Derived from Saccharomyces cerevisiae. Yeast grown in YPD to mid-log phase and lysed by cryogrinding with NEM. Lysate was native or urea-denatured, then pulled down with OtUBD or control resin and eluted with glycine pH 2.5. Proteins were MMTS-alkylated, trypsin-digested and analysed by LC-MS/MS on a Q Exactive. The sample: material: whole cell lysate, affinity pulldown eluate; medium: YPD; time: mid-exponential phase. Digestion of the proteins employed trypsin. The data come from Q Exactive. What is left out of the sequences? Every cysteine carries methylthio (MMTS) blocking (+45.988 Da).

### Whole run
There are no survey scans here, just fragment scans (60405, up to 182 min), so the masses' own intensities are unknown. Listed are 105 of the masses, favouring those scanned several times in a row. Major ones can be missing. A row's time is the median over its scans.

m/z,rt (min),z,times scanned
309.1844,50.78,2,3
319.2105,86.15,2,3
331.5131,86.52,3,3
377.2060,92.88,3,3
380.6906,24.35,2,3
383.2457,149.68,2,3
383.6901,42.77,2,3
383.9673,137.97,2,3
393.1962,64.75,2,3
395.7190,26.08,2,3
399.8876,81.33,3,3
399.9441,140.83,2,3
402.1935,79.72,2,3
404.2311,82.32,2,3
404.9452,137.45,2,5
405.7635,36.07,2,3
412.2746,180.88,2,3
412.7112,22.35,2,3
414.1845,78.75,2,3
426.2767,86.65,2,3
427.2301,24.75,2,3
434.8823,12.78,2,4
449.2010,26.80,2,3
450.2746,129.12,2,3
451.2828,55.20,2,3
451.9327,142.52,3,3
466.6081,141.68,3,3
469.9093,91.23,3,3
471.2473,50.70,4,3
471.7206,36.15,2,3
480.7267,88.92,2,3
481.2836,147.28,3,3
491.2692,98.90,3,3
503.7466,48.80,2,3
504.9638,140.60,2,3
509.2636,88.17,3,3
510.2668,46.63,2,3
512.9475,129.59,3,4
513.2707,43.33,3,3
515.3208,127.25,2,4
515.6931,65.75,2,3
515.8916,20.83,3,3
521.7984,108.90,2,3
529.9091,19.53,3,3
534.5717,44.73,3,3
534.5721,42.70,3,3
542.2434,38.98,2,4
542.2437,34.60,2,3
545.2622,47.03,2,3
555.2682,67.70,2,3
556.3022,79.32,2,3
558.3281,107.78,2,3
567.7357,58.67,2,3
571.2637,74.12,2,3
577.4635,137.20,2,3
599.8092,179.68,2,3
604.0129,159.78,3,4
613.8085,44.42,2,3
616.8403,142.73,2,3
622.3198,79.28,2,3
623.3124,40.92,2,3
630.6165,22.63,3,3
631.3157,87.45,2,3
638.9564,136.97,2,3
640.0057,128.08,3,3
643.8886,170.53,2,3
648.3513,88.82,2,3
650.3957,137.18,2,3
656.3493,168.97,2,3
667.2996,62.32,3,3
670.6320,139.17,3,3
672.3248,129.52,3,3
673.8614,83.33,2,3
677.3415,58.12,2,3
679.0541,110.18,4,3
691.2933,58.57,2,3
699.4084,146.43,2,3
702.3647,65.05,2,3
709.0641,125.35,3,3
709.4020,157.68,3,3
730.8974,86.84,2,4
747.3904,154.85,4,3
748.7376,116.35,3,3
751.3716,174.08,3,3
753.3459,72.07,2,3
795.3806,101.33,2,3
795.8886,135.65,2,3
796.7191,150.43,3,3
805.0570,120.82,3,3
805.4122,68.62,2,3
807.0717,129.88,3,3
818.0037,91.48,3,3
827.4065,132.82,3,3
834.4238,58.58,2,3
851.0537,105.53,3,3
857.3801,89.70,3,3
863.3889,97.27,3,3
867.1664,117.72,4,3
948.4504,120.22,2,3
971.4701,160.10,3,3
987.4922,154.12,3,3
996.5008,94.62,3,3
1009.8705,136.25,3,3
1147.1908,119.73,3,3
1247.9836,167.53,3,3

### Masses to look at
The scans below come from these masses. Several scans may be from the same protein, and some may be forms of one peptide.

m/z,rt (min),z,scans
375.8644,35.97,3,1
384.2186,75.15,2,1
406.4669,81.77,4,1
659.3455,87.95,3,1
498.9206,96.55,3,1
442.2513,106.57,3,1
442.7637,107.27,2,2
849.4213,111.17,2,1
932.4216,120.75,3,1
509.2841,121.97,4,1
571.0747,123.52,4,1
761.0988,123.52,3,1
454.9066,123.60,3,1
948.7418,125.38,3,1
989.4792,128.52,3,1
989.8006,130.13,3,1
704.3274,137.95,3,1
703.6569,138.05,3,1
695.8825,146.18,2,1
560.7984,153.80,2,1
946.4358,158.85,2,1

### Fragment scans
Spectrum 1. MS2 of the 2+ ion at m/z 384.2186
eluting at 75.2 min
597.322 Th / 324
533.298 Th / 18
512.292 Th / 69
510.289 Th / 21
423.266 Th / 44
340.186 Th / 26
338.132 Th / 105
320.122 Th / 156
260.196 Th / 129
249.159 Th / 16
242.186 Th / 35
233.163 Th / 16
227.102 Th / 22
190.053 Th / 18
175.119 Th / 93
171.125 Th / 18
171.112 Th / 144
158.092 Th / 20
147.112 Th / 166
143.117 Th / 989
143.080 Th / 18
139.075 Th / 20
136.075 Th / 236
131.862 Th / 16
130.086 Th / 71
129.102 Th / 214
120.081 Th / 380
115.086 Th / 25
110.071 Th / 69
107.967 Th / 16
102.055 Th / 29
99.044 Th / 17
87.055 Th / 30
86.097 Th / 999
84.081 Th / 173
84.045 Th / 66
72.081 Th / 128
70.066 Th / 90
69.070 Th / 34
Peptide call: GLSSYLK
ID confidence: confident
From: Vacuolar-sorting protein BRO1 (BRO1, P48582)
Matched peaks:
- 84.081: immonium K-NH3
- 86.097: immonium L/I
- 129.102: y1-H2O
- 130.086: y1-NH3
- 136.075: immonium Y
- 143.117: a2
- 147.112: y1
- 171.112: b2
- 242.186: y2-H2O
- 260.196: y2
- 320.122: int(SSY-H2O)
- 338.132: int(SSY)
- 510.289: y4
- 597.322: y5

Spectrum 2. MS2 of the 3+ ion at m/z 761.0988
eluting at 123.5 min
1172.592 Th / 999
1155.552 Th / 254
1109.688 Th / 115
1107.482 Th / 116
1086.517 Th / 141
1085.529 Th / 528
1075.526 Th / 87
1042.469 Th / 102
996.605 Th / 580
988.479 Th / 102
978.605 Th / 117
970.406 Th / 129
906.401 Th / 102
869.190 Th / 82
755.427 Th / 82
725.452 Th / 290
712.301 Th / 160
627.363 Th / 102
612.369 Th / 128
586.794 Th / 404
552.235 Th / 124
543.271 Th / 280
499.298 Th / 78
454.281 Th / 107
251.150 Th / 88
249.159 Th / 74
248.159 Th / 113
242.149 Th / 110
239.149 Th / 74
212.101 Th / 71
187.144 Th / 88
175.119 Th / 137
Peptide call: KQILEILSALPNDQKENVTK
ID confidence: fairly confident
From: Vacuolar-sorting protein BRO1 (BRO1, P48582)
Matched peaks:
- 212.101: int(PN)
- 239.149: b2-H2O
- 242.149: int(QI)
- 248.159: y2
- 454.281: b8-H2O++
- 586.794: y10++
- 612.369: b5
- 725.452: b6
- 996.605: b9
- 1075.526: y9
- 1109.688: b10
- 1155.552: y10-NH3
- 1172.592: y10

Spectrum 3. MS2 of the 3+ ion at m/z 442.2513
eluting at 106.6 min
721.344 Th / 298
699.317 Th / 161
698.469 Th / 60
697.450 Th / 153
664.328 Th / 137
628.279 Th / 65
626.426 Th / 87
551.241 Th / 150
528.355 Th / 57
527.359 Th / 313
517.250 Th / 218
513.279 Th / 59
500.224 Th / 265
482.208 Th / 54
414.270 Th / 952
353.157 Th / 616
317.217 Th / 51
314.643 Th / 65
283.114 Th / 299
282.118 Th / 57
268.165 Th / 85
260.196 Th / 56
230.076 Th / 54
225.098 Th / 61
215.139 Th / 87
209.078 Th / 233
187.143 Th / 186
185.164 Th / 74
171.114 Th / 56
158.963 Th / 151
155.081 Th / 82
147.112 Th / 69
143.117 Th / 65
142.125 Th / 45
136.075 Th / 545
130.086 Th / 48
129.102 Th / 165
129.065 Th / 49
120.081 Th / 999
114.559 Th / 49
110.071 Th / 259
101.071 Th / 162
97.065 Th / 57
Peptide call: HSGAFQAVLPGLK
ID confidence: confident
From: tRNA (32-2'-O)-methyltransferase regulator TRM732 (TRM732, Q03496)
Matched peaks:
- 101.071: immonium Q
- 110.071: immonium H
- 120.081: immonium F
- 129.065: int(GA)
- 129.102: y1-H2O
- 130.086: y1-NH3
- 143.117: int(AV-CO)
- 147.112: y1
- 155.081: int(PG)
- 171.114: int(AV)
- 225.098: b2
- 260.196: y2
- 268.165: int(LPG)
- 282.118: b3
- 314.643: b6++
- 317.217: y3
- 353.157: b4
- 414.270: y4
- 482.208: b5-H2O
- 500.224: b5
- 527.359: y5
- 626.426: y6
- 628.279: b6
- 697.450: y7
- 699.317: b7

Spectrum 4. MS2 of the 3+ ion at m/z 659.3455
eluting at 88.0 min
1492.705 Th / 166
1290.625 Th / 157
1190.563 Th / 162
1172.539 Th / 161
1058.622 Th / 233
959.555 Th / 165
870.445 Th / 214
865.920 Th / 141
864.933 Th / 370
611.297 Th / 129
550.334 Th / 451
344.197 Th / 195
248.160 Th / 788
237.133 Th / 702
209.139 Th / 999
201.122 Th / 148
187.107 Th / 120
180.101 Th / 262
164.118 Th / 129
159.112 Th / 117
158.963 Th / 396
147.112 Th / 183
Peptide call: HVSILHVEQELRGDDTK
ID confidence: fairly confident
From: Protein GCN20 (GCN20, P43535)
Matched peaks:
- 147.112: y1
- 159.112: int(VS-CO)
- 187.107: int(VS)
- 201.122: int(SI)
- 209.139: a2
- 237.133: b2
- 248.160: y2
- 344.197: b6++
- 550.334: b5
- 864.933: b15++
- 870.445: y15++
- 1172.539: y10-H2O
- 1190.563: y10

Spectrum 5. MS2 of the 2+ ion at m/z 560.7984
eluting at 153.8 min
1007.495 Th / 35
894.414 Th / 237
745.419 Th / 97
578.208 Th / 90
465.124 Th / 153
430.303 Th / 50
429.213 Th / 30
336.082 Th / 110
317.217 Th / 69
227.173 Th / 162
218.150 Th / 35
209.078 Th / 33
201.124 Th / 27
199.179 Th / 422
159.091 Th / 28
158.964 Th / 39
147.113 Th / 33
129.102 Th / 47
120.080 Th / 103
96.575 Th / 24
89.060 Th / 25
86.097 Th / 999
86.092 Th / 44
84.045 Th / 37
Peptide call: ILCWELVAK
ID confidence: confident
From: Chitin synthase 2 (CHS2, P14180)
Matched peaks:
- 84.045: immonium E-H2O
- 86.097: immonium L/I
- 129.102: y1-H2O
- 147.113: y1
- 159.091: immonium W
- 199.179: a2
- 201.124: y2-NH3
- 218.150: y2
- 227.173: b2
- 317.217: y3
- 336.082: int(CW)
- 429.213: int(WEL)
- 430.303: y4
- 465.124: int(CWE)
- 578.208: int(LCWE)
- 745.419: y6
- 894.414: y7
- 1007.495: y8

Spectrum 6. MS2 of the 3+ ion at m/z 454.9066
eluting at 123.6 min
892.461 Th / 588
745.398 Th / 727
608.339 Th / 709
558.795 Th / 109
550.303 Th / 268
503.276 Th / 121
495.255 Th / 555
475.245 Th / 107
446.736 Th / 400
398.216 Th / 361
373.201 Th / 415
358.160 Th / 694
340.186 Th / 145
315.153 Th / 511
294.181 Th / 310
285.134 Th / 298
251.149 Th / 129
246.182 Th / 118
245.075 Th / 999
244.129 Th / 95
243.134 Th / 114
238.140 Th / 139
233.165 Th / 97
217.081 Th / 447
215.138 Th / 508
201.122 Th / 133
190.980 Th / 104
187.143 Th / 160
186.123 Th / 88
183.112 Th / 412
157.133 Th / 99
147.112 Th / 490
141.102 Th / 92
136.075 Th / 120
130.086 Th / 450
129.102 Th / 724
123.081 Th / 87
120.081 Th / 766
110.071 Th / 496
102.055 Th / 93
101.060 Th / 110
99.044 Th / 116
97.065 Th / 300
Peptide call: LDEIFHLSNFK
ID confidence: confident
From: Vacuolar-sorting protein BRO1 (BRO1, P48582)
Matched peaks:
- 102.055: immonium E
- 110.071: immonium H
- 120.081: immonium F
- 129.102: y1-H2O
- 130.086: y1-NH3
- 147.112: y1
- 201.122: a2
- 215.138: int(EI-CO)
- 217.081: int(DE-CO)
- 243.134: int(EI)
- 245.075: int(DE)
- 251.149: int(HL)
- 285.134: int(FH)
- 294.181: y2
- 358.160: b3
- 373.201: y6++
- 398.216: int(IFH)
- 446.736: y7++
- 495.255: y4
- 503.276: y8++
- 558.795: y9-H2O++
- 608.339: y5
- 745.398: y6
- 892.461: y7

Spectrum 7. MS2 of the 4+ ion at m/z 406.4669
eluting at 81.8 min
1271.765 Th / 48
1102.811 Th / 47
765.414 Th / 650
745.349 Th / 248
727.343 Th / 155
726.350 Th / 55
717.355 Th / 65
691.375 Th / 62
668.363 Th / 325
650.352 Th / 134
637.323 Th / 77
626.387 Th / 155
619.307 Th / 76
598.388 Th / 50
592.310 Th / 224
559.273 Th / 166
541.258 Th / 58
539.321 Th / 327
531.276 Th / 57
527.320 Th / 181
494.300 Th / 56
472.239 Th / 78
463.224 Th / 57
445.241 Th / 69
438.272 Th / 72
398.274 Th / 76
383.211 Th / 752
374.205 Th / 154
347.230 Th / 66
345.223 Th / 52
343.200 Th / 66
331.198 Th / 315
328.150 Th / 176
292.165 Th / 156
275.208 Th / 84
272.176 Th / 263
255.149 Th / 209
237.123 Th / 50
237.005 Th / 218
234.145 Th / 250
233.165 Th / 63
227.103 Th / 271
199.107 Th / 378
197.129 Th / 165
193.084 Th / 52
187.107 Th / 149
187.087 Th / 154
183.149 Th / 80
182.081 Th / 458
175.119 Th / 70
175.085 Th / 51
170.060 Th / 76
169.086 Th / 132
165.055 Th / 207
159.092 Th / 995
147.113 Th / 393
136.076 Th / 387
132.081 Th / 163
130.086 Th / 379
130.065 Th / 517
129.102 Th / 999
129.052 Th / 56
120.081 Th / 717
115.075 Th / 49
Peptide call: KVDESWLPETYKK
ID confidence: confident
From: Increased recombination centers protein 22 (IRC22, P40006)
Matched peaks:
- 129.102: y1-H2O
- 130.086: y1-NH3
- 136.076: immonium Y
- 147.113: y1
- 159.092: immonium W
- 199.107: int(PE-CO)
- 227.103: int(PE)
- 275.208: y2
- 292.165: int(YK)
- 328.150: int(PET)
- 343.200: b3
- 374.205: y6-H2O++
- 383.211: y6++
- 438.272: y3
- 472.239: b4
- 531.276: a5
- 539.321: y4
- 541.258: b5-H2O
- 559.273: b5
- 619.307: int(PETYK)
- 650.352: y5-H2O
- 668.363: y5
- 717.355: a6
- 727.343: b6-H2O
- 745.349: b6
- 765.414: y6

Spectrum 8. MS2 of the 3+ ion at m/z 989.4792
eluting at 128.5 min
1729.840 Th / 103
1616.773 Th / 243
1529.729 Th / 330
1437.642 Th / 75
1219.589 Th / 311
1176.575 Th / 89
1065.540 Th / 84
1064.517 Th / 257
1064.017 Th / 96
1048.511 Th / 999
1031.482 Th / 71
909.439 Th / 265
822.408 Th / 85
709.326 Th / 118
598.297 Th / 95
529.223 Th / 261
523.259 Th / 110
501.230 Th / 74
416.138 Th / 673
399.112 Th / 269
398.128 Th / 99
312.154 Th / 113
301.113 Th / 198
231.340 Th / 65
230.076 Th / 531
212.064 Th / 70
Peptide call: DNADLPVDPYHLSPQQQPSNNLFGSGR
ID confidence: fairly confident
From: Chitin synthase 2 (CHS2, P14180)
Matched peaks:
- 212.064: b2-H2O
- 230.076: b2
- 301.113: b3
- 312.154: int(PVD)
- 398.128: b4-H2O
- 399.112: b4-NH3
- 416.138: b4
- 501.230: a5
- 523.259: y5
- 529.223: b5
- 598.297: int(PYHLS)
- 709.326: int(PVDPYH)
- 1031.482: y10-NH3
- 1048.511: y10
- 1064.017: y19++
- 1176.575: y11
- 1219.589: y22++
- 1437.642: b13
- 1529.729: y14
- 1616.773: y15
- 1729.840: y16

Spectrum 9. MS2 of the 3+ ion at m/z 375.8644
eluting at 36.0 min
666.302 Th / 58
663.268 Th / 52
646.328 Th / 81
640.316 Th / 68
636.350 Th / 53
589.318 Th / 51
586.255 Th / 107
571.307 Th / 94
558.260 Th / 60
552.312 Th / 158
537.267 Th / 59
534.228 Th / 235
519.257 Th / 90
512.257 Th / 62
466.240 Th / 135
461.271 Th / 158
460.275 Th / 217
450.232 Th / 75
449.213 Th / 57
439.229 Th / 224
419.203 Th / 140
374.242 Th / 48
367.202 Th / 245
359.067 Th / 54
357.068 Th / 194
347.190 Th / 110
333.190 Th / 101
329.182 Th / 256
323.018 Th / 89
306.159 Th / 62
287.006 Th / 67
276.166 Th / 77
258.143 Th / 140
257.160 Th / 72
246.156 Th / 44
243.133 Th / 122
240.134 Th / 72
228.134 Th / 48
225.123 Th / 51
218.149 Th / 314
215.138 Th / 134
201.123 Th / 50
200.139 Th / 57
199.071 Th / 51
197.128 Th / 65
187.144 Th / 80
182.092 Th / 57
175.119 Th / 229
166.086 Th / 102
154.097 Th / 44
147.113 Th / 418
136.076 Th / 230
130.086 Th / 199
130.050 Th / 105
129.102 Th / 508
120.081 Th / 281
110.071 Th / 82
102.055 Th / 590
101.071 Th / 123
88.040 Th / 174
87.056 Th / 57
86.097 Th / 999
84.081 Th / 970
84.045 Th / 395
Peptide call: KYTGSELEAK
ID confidence: confident
From: Uncharacterized mitochondrial outer membrane protein YPR098C (YPR098C, Q06089)
Matched peaks:
- 84.045: immonium E-H2O
- 84.081: immonium K-NH3
- 86.097: immonium L/I
- 102.055: immonium E
- 129.102: y1-H2O
- 130.086: y1-NH3
- 136.076: immonium Y
- 147.113: y1
- 200.139: y2-H2O
- 201.123: y2-NH3
- 218.149: y2
- 329.182: y3-H2O
- 347.190: y3
- 450.232: b4
- 460.275: y4
- 519.257: b5-H2O
- 537.267: b5
- 571.307: y5-H2O
- 589.318: y5
- 666.302: b6

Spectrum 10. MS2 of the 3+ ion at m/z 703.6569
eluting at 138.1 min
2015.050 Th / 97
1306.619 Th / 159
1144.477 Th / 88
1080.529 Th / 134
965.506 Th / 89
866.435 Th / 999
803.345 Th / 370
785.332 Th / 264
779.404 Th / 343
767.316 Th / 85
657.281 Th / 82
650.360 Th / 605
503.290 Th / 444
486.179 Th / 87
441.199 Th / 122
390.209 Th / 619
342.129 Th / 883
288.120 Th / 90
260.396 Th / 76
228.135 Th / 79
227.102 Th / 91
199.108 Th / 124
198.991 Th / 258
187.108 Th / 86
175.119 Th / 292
Peptide call: EATGETDVPEDVSEFISQR
ID confidence: confident
From: Chitin synthase 2 (CHS2, P14180)
Matched peaks:
- 175.119: y1
- 187.108: int(VS)
- 199.108: int(PE-CO)
- 227.102: int(PE)
- 288.120: int(TGE)
- 342.129: int(PED)
- 390.209: y3
- 441.199: int(DVPE)
- 503.290: y4
- 650.360: y5
- 779.404: y6
- 785.332: b8-H2O
- 803.345: b8
- 866.435: y7
- 965.506: y8
- 1080.529: y9
- 1306.619: y11

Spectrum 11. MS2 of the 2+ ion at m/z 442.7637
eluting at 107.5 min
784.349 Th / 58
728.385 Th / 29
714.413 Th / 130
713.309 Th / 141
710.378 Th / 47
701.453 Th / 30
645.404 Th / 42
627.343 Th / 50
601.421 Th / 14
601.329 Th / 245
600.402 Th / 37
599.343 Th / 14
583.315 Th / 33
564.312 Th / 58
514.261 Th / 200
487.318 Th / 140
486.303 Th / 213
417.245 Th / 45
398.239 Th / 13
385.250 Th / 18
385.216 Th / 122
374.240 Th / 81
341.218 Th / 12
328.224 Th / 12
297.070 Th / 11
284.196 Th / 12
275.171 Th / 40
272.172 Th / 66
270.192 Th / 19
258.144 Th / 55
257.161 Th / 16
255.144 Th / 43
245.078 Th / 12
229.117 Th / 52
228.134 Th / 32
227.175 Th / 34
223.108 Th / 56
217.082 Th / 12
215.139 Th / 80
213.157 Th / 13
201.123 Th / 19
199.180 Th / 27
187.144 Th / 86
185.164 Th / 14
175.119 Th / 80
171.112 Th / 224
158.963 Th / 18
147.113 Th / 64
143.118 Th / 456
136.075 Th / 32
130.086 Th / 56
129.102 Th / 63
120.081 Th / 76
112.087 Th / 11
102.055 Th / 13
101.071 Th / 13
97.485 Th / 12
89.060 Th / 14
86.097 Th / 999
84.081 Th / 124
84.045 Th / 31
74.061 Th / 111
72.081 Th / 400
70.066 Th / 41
Peptide call: GLLDTLPR
ID confidence: confident
From: Chitin synthase 2 (CHS2, P14180)
Matched peaks:
- 70.066: immonium P
- 74.061: immonium T
- 86.097: immonium L/I
- 112.087: immonium R-NH3
- 143.118: a2
- 171.112: b2
- 175.119: y1
- 187.144: int(TL-CO)
- 199.180: int(LL-CO)
- 201.123: int(LD-CO)
- 215.139: int(TL)
- 217.082: int(DT)
- 227.175: int(LL)
- 229.117: int(LD)
- 255.144: y2-NH3
- 272.172: y2
- 284.196: b3
- 486.303: y4
- 583.315: y5-H2O
- 601.329: y5
- 714.413: y6

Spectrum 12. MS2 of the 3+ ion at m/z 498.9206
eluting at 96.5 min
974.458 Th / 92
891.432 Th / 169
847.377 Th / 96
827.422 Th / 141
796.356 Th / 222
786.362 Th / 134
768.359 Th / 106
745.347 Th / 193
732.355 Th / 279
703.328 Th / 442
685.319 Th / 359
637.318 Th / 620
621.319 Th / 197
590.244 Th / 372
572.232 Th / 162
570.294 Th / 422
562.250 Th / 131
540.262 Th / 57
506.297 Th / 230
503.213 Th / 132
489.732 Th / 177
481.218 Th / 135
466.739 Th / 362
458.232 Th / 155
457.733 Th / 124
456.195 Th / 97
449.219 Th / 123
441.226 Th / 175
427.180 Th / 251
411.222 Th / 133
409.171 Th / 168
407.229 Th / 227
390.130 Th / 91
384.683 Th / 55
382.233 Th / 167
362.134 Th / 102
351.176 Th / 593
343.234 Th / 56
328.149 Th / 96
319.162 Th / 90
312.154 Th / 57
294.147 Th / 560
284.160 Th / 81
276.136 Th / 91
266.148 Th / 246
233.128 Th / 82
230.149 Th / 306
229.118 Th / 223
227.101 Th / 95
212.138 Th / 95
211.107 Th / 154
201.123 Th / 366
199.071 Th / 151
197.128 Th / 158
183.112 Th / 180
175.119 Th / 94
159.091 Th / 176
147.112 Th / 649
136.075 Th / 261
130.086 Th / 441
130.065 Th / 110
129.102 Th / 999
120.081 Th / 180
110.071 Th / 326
Against scan 7, the neutral mass is about 128.10 Da lighter. Recurring here: scan 7's b6 and y1. Moved by the same mass, divided by the ion's charge: scan 7's y4 to 411.222 (y3 here), y5 to 540.262 (y4 here), y6 to 637.318 (y5 here), y6++ to 319.162 (y5++ here).
Peptide call: KVDESWLPETYK
ID confidence: fairly confident
From: Increased recombination centers protein 22 (IRC22, P40006)
Matched peaks:
- 129.102: y1-H2O
- 130.086: y1-NH3
- 136.075: immonium Y
- 147.112: y1
- 159.091: immonium W
- 319.162: y5++
- 411.222: y3
- 540.262: y4
- 637.318: y5
- 745.347: b6

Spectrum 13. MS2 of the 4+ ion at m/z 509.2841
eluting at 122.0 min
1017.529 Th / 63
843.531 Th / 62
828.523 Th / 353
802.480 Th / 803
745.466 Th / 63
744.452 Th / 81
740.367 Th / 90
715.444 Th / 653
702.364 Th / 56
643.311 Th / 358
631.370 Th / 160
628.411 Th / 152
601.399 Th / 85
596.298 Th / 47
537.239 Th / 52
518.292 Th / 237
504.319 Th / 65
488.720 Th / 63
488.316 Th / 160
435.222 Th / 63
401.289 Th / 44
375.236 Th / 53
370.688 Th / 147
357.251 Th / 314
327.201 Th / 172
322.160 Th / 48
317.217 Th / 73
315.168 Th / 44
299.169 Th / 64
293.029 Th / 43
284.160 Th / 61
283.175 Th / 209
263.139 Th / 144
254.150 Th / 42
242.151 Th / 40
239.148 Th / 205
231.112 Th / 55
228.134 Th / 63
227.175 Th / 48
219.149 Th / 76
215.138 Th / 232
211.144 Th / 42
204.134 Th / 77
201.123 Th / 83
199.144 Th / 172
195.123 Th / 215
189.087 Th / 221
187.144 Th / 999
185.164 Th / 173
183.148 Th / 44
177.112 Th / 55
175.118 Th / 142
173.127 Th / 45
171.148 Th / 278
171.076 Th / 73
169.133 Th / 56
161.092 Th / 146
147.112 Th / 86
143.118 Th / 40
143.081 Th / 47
Peptide call: VVQFDAGSHHLVLLSNLGK
ID confidence: confident
From: Protein FMP25, mitochondrial (FMP25, Q08023)
Matched peaks:
- 147.112: y1
- 171.148: a2
- 199.144: b2
- 204.134: y2
- 315.168: int(LSN)
- 317.217: y3
- 327.201: b3
- 518.292: y5
- 596.298: b11++
- 631.370: y6
- 643.311: b6-NH3
- 702.364: b13++
- 744.452: y7
- 843.531: y8

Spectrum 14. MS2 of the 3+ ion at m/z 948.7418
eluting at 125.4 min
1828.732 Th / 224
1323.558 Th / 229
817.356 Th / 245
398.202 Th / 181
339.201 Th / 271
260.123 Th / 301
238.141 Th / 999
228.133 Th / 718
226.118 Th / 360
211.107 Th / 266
Peptide call: VQSTCPQLLEDSSSDDYLDHSM[Oxidation]VGR
ID confidence: tentative
From: AP-3 complex subunit mu (APM3, P38153), if the peptide is right
Matched peaks:
- 211.107: b2-NH3
- 226.118: int(PQ)
- 228.133: b2
- 339.201: int(PQL)
- 398.202: b4-H2O
- 817.356: y7
- 1323.558: y11
- 1828.732: y16

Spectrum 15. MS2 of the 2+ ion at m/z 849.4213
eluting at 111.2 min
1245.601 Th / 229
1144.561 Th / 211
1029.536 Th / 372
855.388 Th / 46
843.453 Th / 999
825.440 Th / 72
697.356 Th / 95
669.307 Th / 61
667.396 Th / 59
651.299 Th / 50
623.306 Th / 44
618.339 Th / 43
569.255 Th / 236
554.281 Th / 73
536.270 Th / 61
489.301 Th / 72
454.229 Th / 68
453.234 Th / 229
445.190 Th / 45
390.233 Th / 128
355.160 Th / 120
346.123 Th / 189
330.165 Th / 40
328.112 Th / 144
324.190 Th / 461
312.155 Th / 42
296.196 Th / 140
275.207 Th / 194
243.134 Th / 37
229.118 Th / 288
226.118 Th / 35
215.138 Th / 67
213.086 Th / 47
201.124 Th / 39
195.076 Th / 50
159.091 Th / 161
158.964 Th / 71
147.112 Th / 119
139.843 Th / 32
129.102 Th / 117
Peptide call: [Gln->pyro-Glu]-QIVETDWPQEVDKK
ID confidence: confident
From: Chitin synthase 2 (CHS2, P14180)
Matched peaks:
- 129.102: y1-H2O
- 147.112: y1
- 159.091: immonium W
- 201.124: int(VE-CO)
- 226.118: int(PQ)
- 229.118: int(VE)
- 275.207: y2
- 296.196: a3
- 312.155: int(VET-H2O)
- 324.190: b3
- 328.112: int(ETD-H2O)
- 330.165: int(VET)
- 346.123: int(ETD)
- 355.160: int(PQE)
- 390.233: y3
- 445.190: int(VETD)
- 453.234: b4
- 454.229: int(PQEV)
- 489.301: y4
- 536.270: b5-H2O
- 554.281: b5
- 569.255: int(PQEVD)
- 618.339: y5
- 623.306: y10++
- 651.299: b6-H2O
- 669.307: b6
- 825.440: y7-H2O
- 843.453: y7
- 855.388: b7
- 1029.536: y8
- 1144.561: y9
- 1245.601: y10

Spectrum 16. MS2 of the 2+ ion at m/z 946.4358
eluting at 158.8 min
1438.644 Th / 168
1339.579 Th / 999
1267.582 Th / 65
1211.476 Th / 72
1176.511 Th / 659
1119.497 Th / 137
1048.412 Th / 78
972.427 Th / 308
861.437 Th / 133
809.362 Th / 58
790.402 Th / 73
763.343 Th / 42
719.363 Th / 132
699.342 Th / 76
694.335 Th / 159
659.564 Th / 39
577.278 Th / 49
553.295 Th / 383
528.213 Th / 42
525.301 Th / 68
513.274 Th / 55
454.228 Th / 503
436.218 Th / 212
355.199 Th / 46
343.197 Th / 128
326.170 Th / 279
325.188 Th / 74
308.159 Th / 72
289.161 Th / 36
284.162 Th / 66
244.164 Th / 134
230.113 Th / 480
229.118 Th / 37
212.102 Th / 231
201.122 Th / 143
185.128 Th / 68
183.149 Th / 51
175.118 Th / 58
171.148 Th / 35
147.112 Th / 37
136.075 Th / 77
Peptide call: [Gln->pyro-Glu]-QITQVYGFYDECLRK
ID confidence: confident
From: Serine/threonine-protein phosphatase PP2A-1 catalytic subunit (PPH21, P23594) (or a close relative)
Matched peaks:
- 136.075: immonium Y
- 147.112: y1
- 212.102: int(TQ-H2O)
- 230.113: int(TQ)
- 308.159: b3-H2O
- 325.188: int(ITQ-H2O)
- 326.170: b3
- 343.197: int(ITQ)
- 436.218: b4-H2O
- 454.228: b4
- 525.301: a5
- 553.295: b5
- 694.335: y5
- 809.362: y6
- 972.427: y7
- 1119.497: y8
- 1176.511: y9
- 1339.579: y10
- 1438.644: y11

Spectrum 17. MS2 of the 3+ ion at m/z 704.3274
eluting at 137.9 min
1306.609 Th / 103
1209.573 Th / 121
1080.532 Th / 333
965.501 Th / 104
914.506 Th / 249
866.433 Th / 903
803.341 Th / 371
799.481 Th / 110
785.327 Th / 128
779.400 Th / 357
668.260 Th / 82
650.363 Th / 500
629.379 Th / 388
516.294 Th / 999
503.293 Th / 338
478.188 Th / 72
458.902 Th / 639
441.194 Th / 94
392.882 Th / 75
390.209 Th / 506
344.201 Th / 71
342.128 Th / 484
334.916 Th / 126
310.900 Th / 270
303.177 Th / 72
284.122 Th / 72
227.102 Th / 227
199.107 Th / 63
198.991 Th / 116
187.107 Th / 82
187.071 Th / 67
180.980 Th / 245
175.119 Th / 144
Peptide call: EATGETDVPEDVSEFISQR selected as M+2
ID confidence: confident
From: Chitin synthase 2 (CHS2, P14180)
Matched peaks:
- 175.119: y1
- 187.071: int(GE)
- 187.107: int(VS)
- 199.107: int(PE-CO)
- 227.102: int(PE)
- 284.122: b3-H2O
- 303.177: y2
- 342.128: int(PED)
- 390.209: y3
- 441.194: int(DVPE)
- 503.293: y4
- 650.363: y5
- 779.400: y6
- 785.327: b8-H2O
- 803.341: b8
- 866.433: y7
- 965.501: y8
- 1080.532: y9
- 1209.573: y10
- 1306.609: y11

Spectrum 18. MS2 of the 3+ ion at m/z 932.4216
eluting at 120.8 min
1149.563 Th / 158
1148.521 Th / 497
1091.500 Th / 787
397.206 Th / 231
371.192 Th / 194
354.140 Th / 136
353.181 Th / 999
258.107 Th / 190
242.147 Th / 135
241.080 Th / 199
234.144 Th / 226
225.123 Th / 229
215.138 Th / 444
Peptide call: ELQENPTSFYNRPSVFDENMYSK
ID confidence: tentative
From: Vacuolar-sorting protein BRO1 (BRO1, P48582), if the peptide is right
Matched peaks:
- 215.138: a2
- 225.123: b2-H2O
- 234.144: y2
- 258.107: int(QE)
- 353.181: b3-H2O
- 371.192: b3
- 397.206: y3
- 1091.500: y18++
- 1148.521: y19++

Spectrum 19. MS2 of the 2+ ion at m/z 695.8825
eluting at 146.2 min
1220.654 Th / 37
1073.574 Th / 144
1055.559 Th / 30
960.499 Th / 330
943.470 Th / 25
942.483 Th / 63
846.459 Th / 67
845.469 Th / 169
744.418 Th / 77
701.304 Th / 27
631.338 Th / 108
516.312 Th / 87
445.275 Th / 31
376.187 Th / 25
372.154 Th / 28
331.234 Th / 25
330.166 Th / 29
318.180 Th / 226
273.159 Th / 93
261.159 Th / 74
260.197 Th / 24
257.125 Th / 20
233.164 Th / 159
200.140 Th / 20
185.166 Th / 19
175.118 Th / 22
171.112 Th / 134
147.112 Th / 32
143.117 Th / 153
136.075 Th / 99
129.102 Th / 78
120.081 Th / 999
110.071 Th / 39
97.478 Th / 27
Peptide call: GLFLDTLDANALK
ID confidence: confident
From: tRNA (32-2'-O)-methyltransferase regulator TRM732 (TRM732, Q03496)
Matched peaks:
- 120.081: immonium F
- 129.102: y1-H2O
- 143.117: a2
- 147.112: y1
- 171.112: b2
- 233.164: int(LF-CO)
- 257.125: int(ANA)
- 260.197: y2
- 261.159: int(LF)
- 318.180: b3
- 330.166: int(LDT)
- 331.234: y3
- 376.187: int(FLD)
- 445.275: y4
- 516.312: y5
- 631.338: y6
- 744.418: y7
- 845.469: y8
- 942.483: y9-H2O
- 943.470: y9-NH3
- 960.499: y9
- 1055.559: y10-H2O
- 1073.574: y10
- 1220.654: y11

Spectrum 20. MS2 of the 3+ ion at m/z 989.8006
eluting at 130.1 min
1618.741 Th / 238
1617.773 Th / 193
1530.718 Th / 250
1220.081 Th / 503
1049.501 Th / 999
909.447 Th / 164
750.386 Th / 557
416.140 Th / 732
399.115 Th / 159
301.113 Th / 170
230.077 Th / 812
Compared with scan 8, the neutral mass is about 0.96 Da heavier. Recurring here: scan 8's b2, b3 and b4. Shifted by that mass, divided by the ion's charge: that scan's y14 to 1530.718, y22++ to 1220.081.
Peptide call: DNADLPVDPYHLSPQQQPSN[Deamidated]NLFGSGR
ID confidence: fairly confident
From: Chitin synthase 2 (CHS2, P14180)
Matched peaks:
- 230.077: b2
- 301.113: b3
- 399.115: b4-NH3
- 416.140: b4
- 750.386: y7
- 1049.501: y10
- 1220.081: y22++
- 1530.718: y14
- 1617.773: y15

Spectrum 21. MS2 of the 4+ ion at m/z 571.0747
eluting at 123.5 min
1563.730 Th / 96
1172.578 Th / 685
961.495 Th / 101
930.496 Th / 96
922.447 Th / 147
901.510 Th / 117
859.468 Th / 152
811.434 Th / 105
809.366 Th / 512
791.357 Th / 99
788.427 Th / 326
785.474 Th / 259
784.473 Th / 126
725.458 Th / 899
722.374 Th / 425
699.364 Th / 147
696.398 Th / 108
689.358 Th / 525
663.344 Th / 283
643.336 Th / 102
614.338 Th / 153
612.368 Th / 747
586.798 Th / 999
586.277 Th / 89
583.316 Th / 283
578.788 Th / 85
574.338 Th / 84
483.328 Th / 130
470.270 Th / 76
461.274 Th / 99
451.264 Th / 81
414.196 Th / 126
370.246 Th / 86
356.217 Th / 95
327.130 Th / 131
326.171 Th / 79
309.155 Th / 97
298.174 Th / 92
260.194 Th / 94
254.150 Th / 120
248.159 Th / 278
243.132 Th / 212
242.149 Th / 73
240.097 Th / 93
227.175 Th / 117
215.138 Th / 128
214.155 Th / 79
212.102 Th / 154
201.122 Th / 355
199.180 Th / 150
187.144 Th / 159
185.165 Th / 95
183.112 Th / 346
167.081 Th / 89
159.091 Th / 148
The same neutral mass as scan 2, at another charge and at about the same time. The peaks in common include that scan's b5, b6, y2, y10 and y10++.
Peptide call: KQILEILSALPNDQKENVTK
ID confidence: confident
From: Vacuolar-sorting protein BRO1 (BRO1, P48582)
Matched peaks:
- 183.112: int(LS-H2O)
- 199.180: int(IL-CO)
- 201.122: int(LS)
- 212.102: int(PN)
- 214.155: int(QI-CO)
- 215.138: int(LE-CO)
- 227.175: int(IL)
- 242.149: int(QI)
- 243.132: int(LE)
- 248.159: y2
- 298.174: b5-NH3++
- 327.130: int(PND)
- 356.217: int(ILE)
- 370.246: b3
- 461.274: y4
- 483.328: b4
- 586.798: y10++
- 612.368: b5
- 643.336: y11++
- 722.374: y13++
- 725.458: b6
- 961.495: y8
- 1172.578: y10
Apparently also in the isolation window: KAEYTSELVNEWIK, charge 3, m/z 570.63; its peaks: y2 260.194, y5 689.358, y6 788.427, b7 809.366, y7 901.510, b8 922.447

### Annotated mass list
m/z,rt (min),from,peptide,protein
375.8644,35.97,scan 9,KYTGSELEAK,YPR098C
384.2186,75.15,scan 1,GLSSYLK,BRO1
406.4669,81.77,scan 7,KVDESWLPETYKK,IRC22
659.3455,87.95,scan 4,HVSILHVEQELRGDDTK,GCN20
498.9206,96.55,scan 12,KVDESWLPETYK,IRC22
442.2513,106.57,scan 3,HSGAFQAVLPGLK,TRM732
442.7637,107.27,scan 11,GLLDTLPR,CHS2
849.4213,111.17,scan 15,[Gln->pyro-Glu]-QIVETDWPQEVDKK,CHS2
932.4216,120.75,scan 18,ELQENPTSFYNRPSVFDENMYSK (uncertain),"BRO1, if the peptide is right"
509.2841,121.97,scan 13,VVQFDAGSHHLVLLSNLGK,FMP25
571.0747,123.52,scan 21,KQILEILSALPNDQKENVTK,BRO1
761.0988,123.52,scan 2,KQILEILSALPNDQKENVTK,BRO1
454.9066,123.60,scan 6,LDEIFHLSNFK,BRO1
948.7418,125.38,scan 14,VQSTCPQLLEDSSSDDYLDHSM[Oxidation]VGR (uncertain),"APM3, if the peptide is right"
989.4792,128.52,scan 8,DNADLPVDPYHLSPQQQPSNNLFGSGR,CHS2
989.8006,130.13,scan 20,DNADLPVDPYHLSPQQQPSN[Deamidated]NLFGSGR,CHS2
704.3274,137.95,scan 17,EATGETDVPEDVSEFISQR selected as M+2,CHS2
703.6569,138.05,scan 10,EATGETDVPEDVSEFISQR,CHS2
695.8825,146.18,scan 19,GLFLDTLDANALK,TRM732
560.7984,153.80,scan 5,ILCWELVAK,CHS2
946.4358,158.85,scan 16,[Gln->pyro-Glu]-QITQVYGFYDECLRK,PPH21 (or a close relative)

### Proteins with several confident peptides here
- Scans 1, 2, 6 and 21: 3 peptides of Vacuolar-sorting protein BRO1 (BRO1, P48582). These scans cover residues 21-27, 467-486 and 637-647 of its 844 residues. Scan 18 may belong here too.
- Scans 3 and 19: 2 peptides of tRNA (32-2'-O)-methyltransferase regulator TRM732 (TRM732, Q03496). These scans cover residues 517-529 and 702-714 of its 1420 residues.
- Scans 5, 8, 10, 11, 15, 17 and 20: 5 peptides of Chitin synthase 2 (CHS2, P14180). These scans cover residues 121-147, 246-253, 564-572, 584-602 and 828-841 of its 963 residues.
- Scans 7 and 12: 2 peptides of Increased recombination centers protein 22 (IRC22, P40006). These scans cover residues 213-225 of its 225 residues.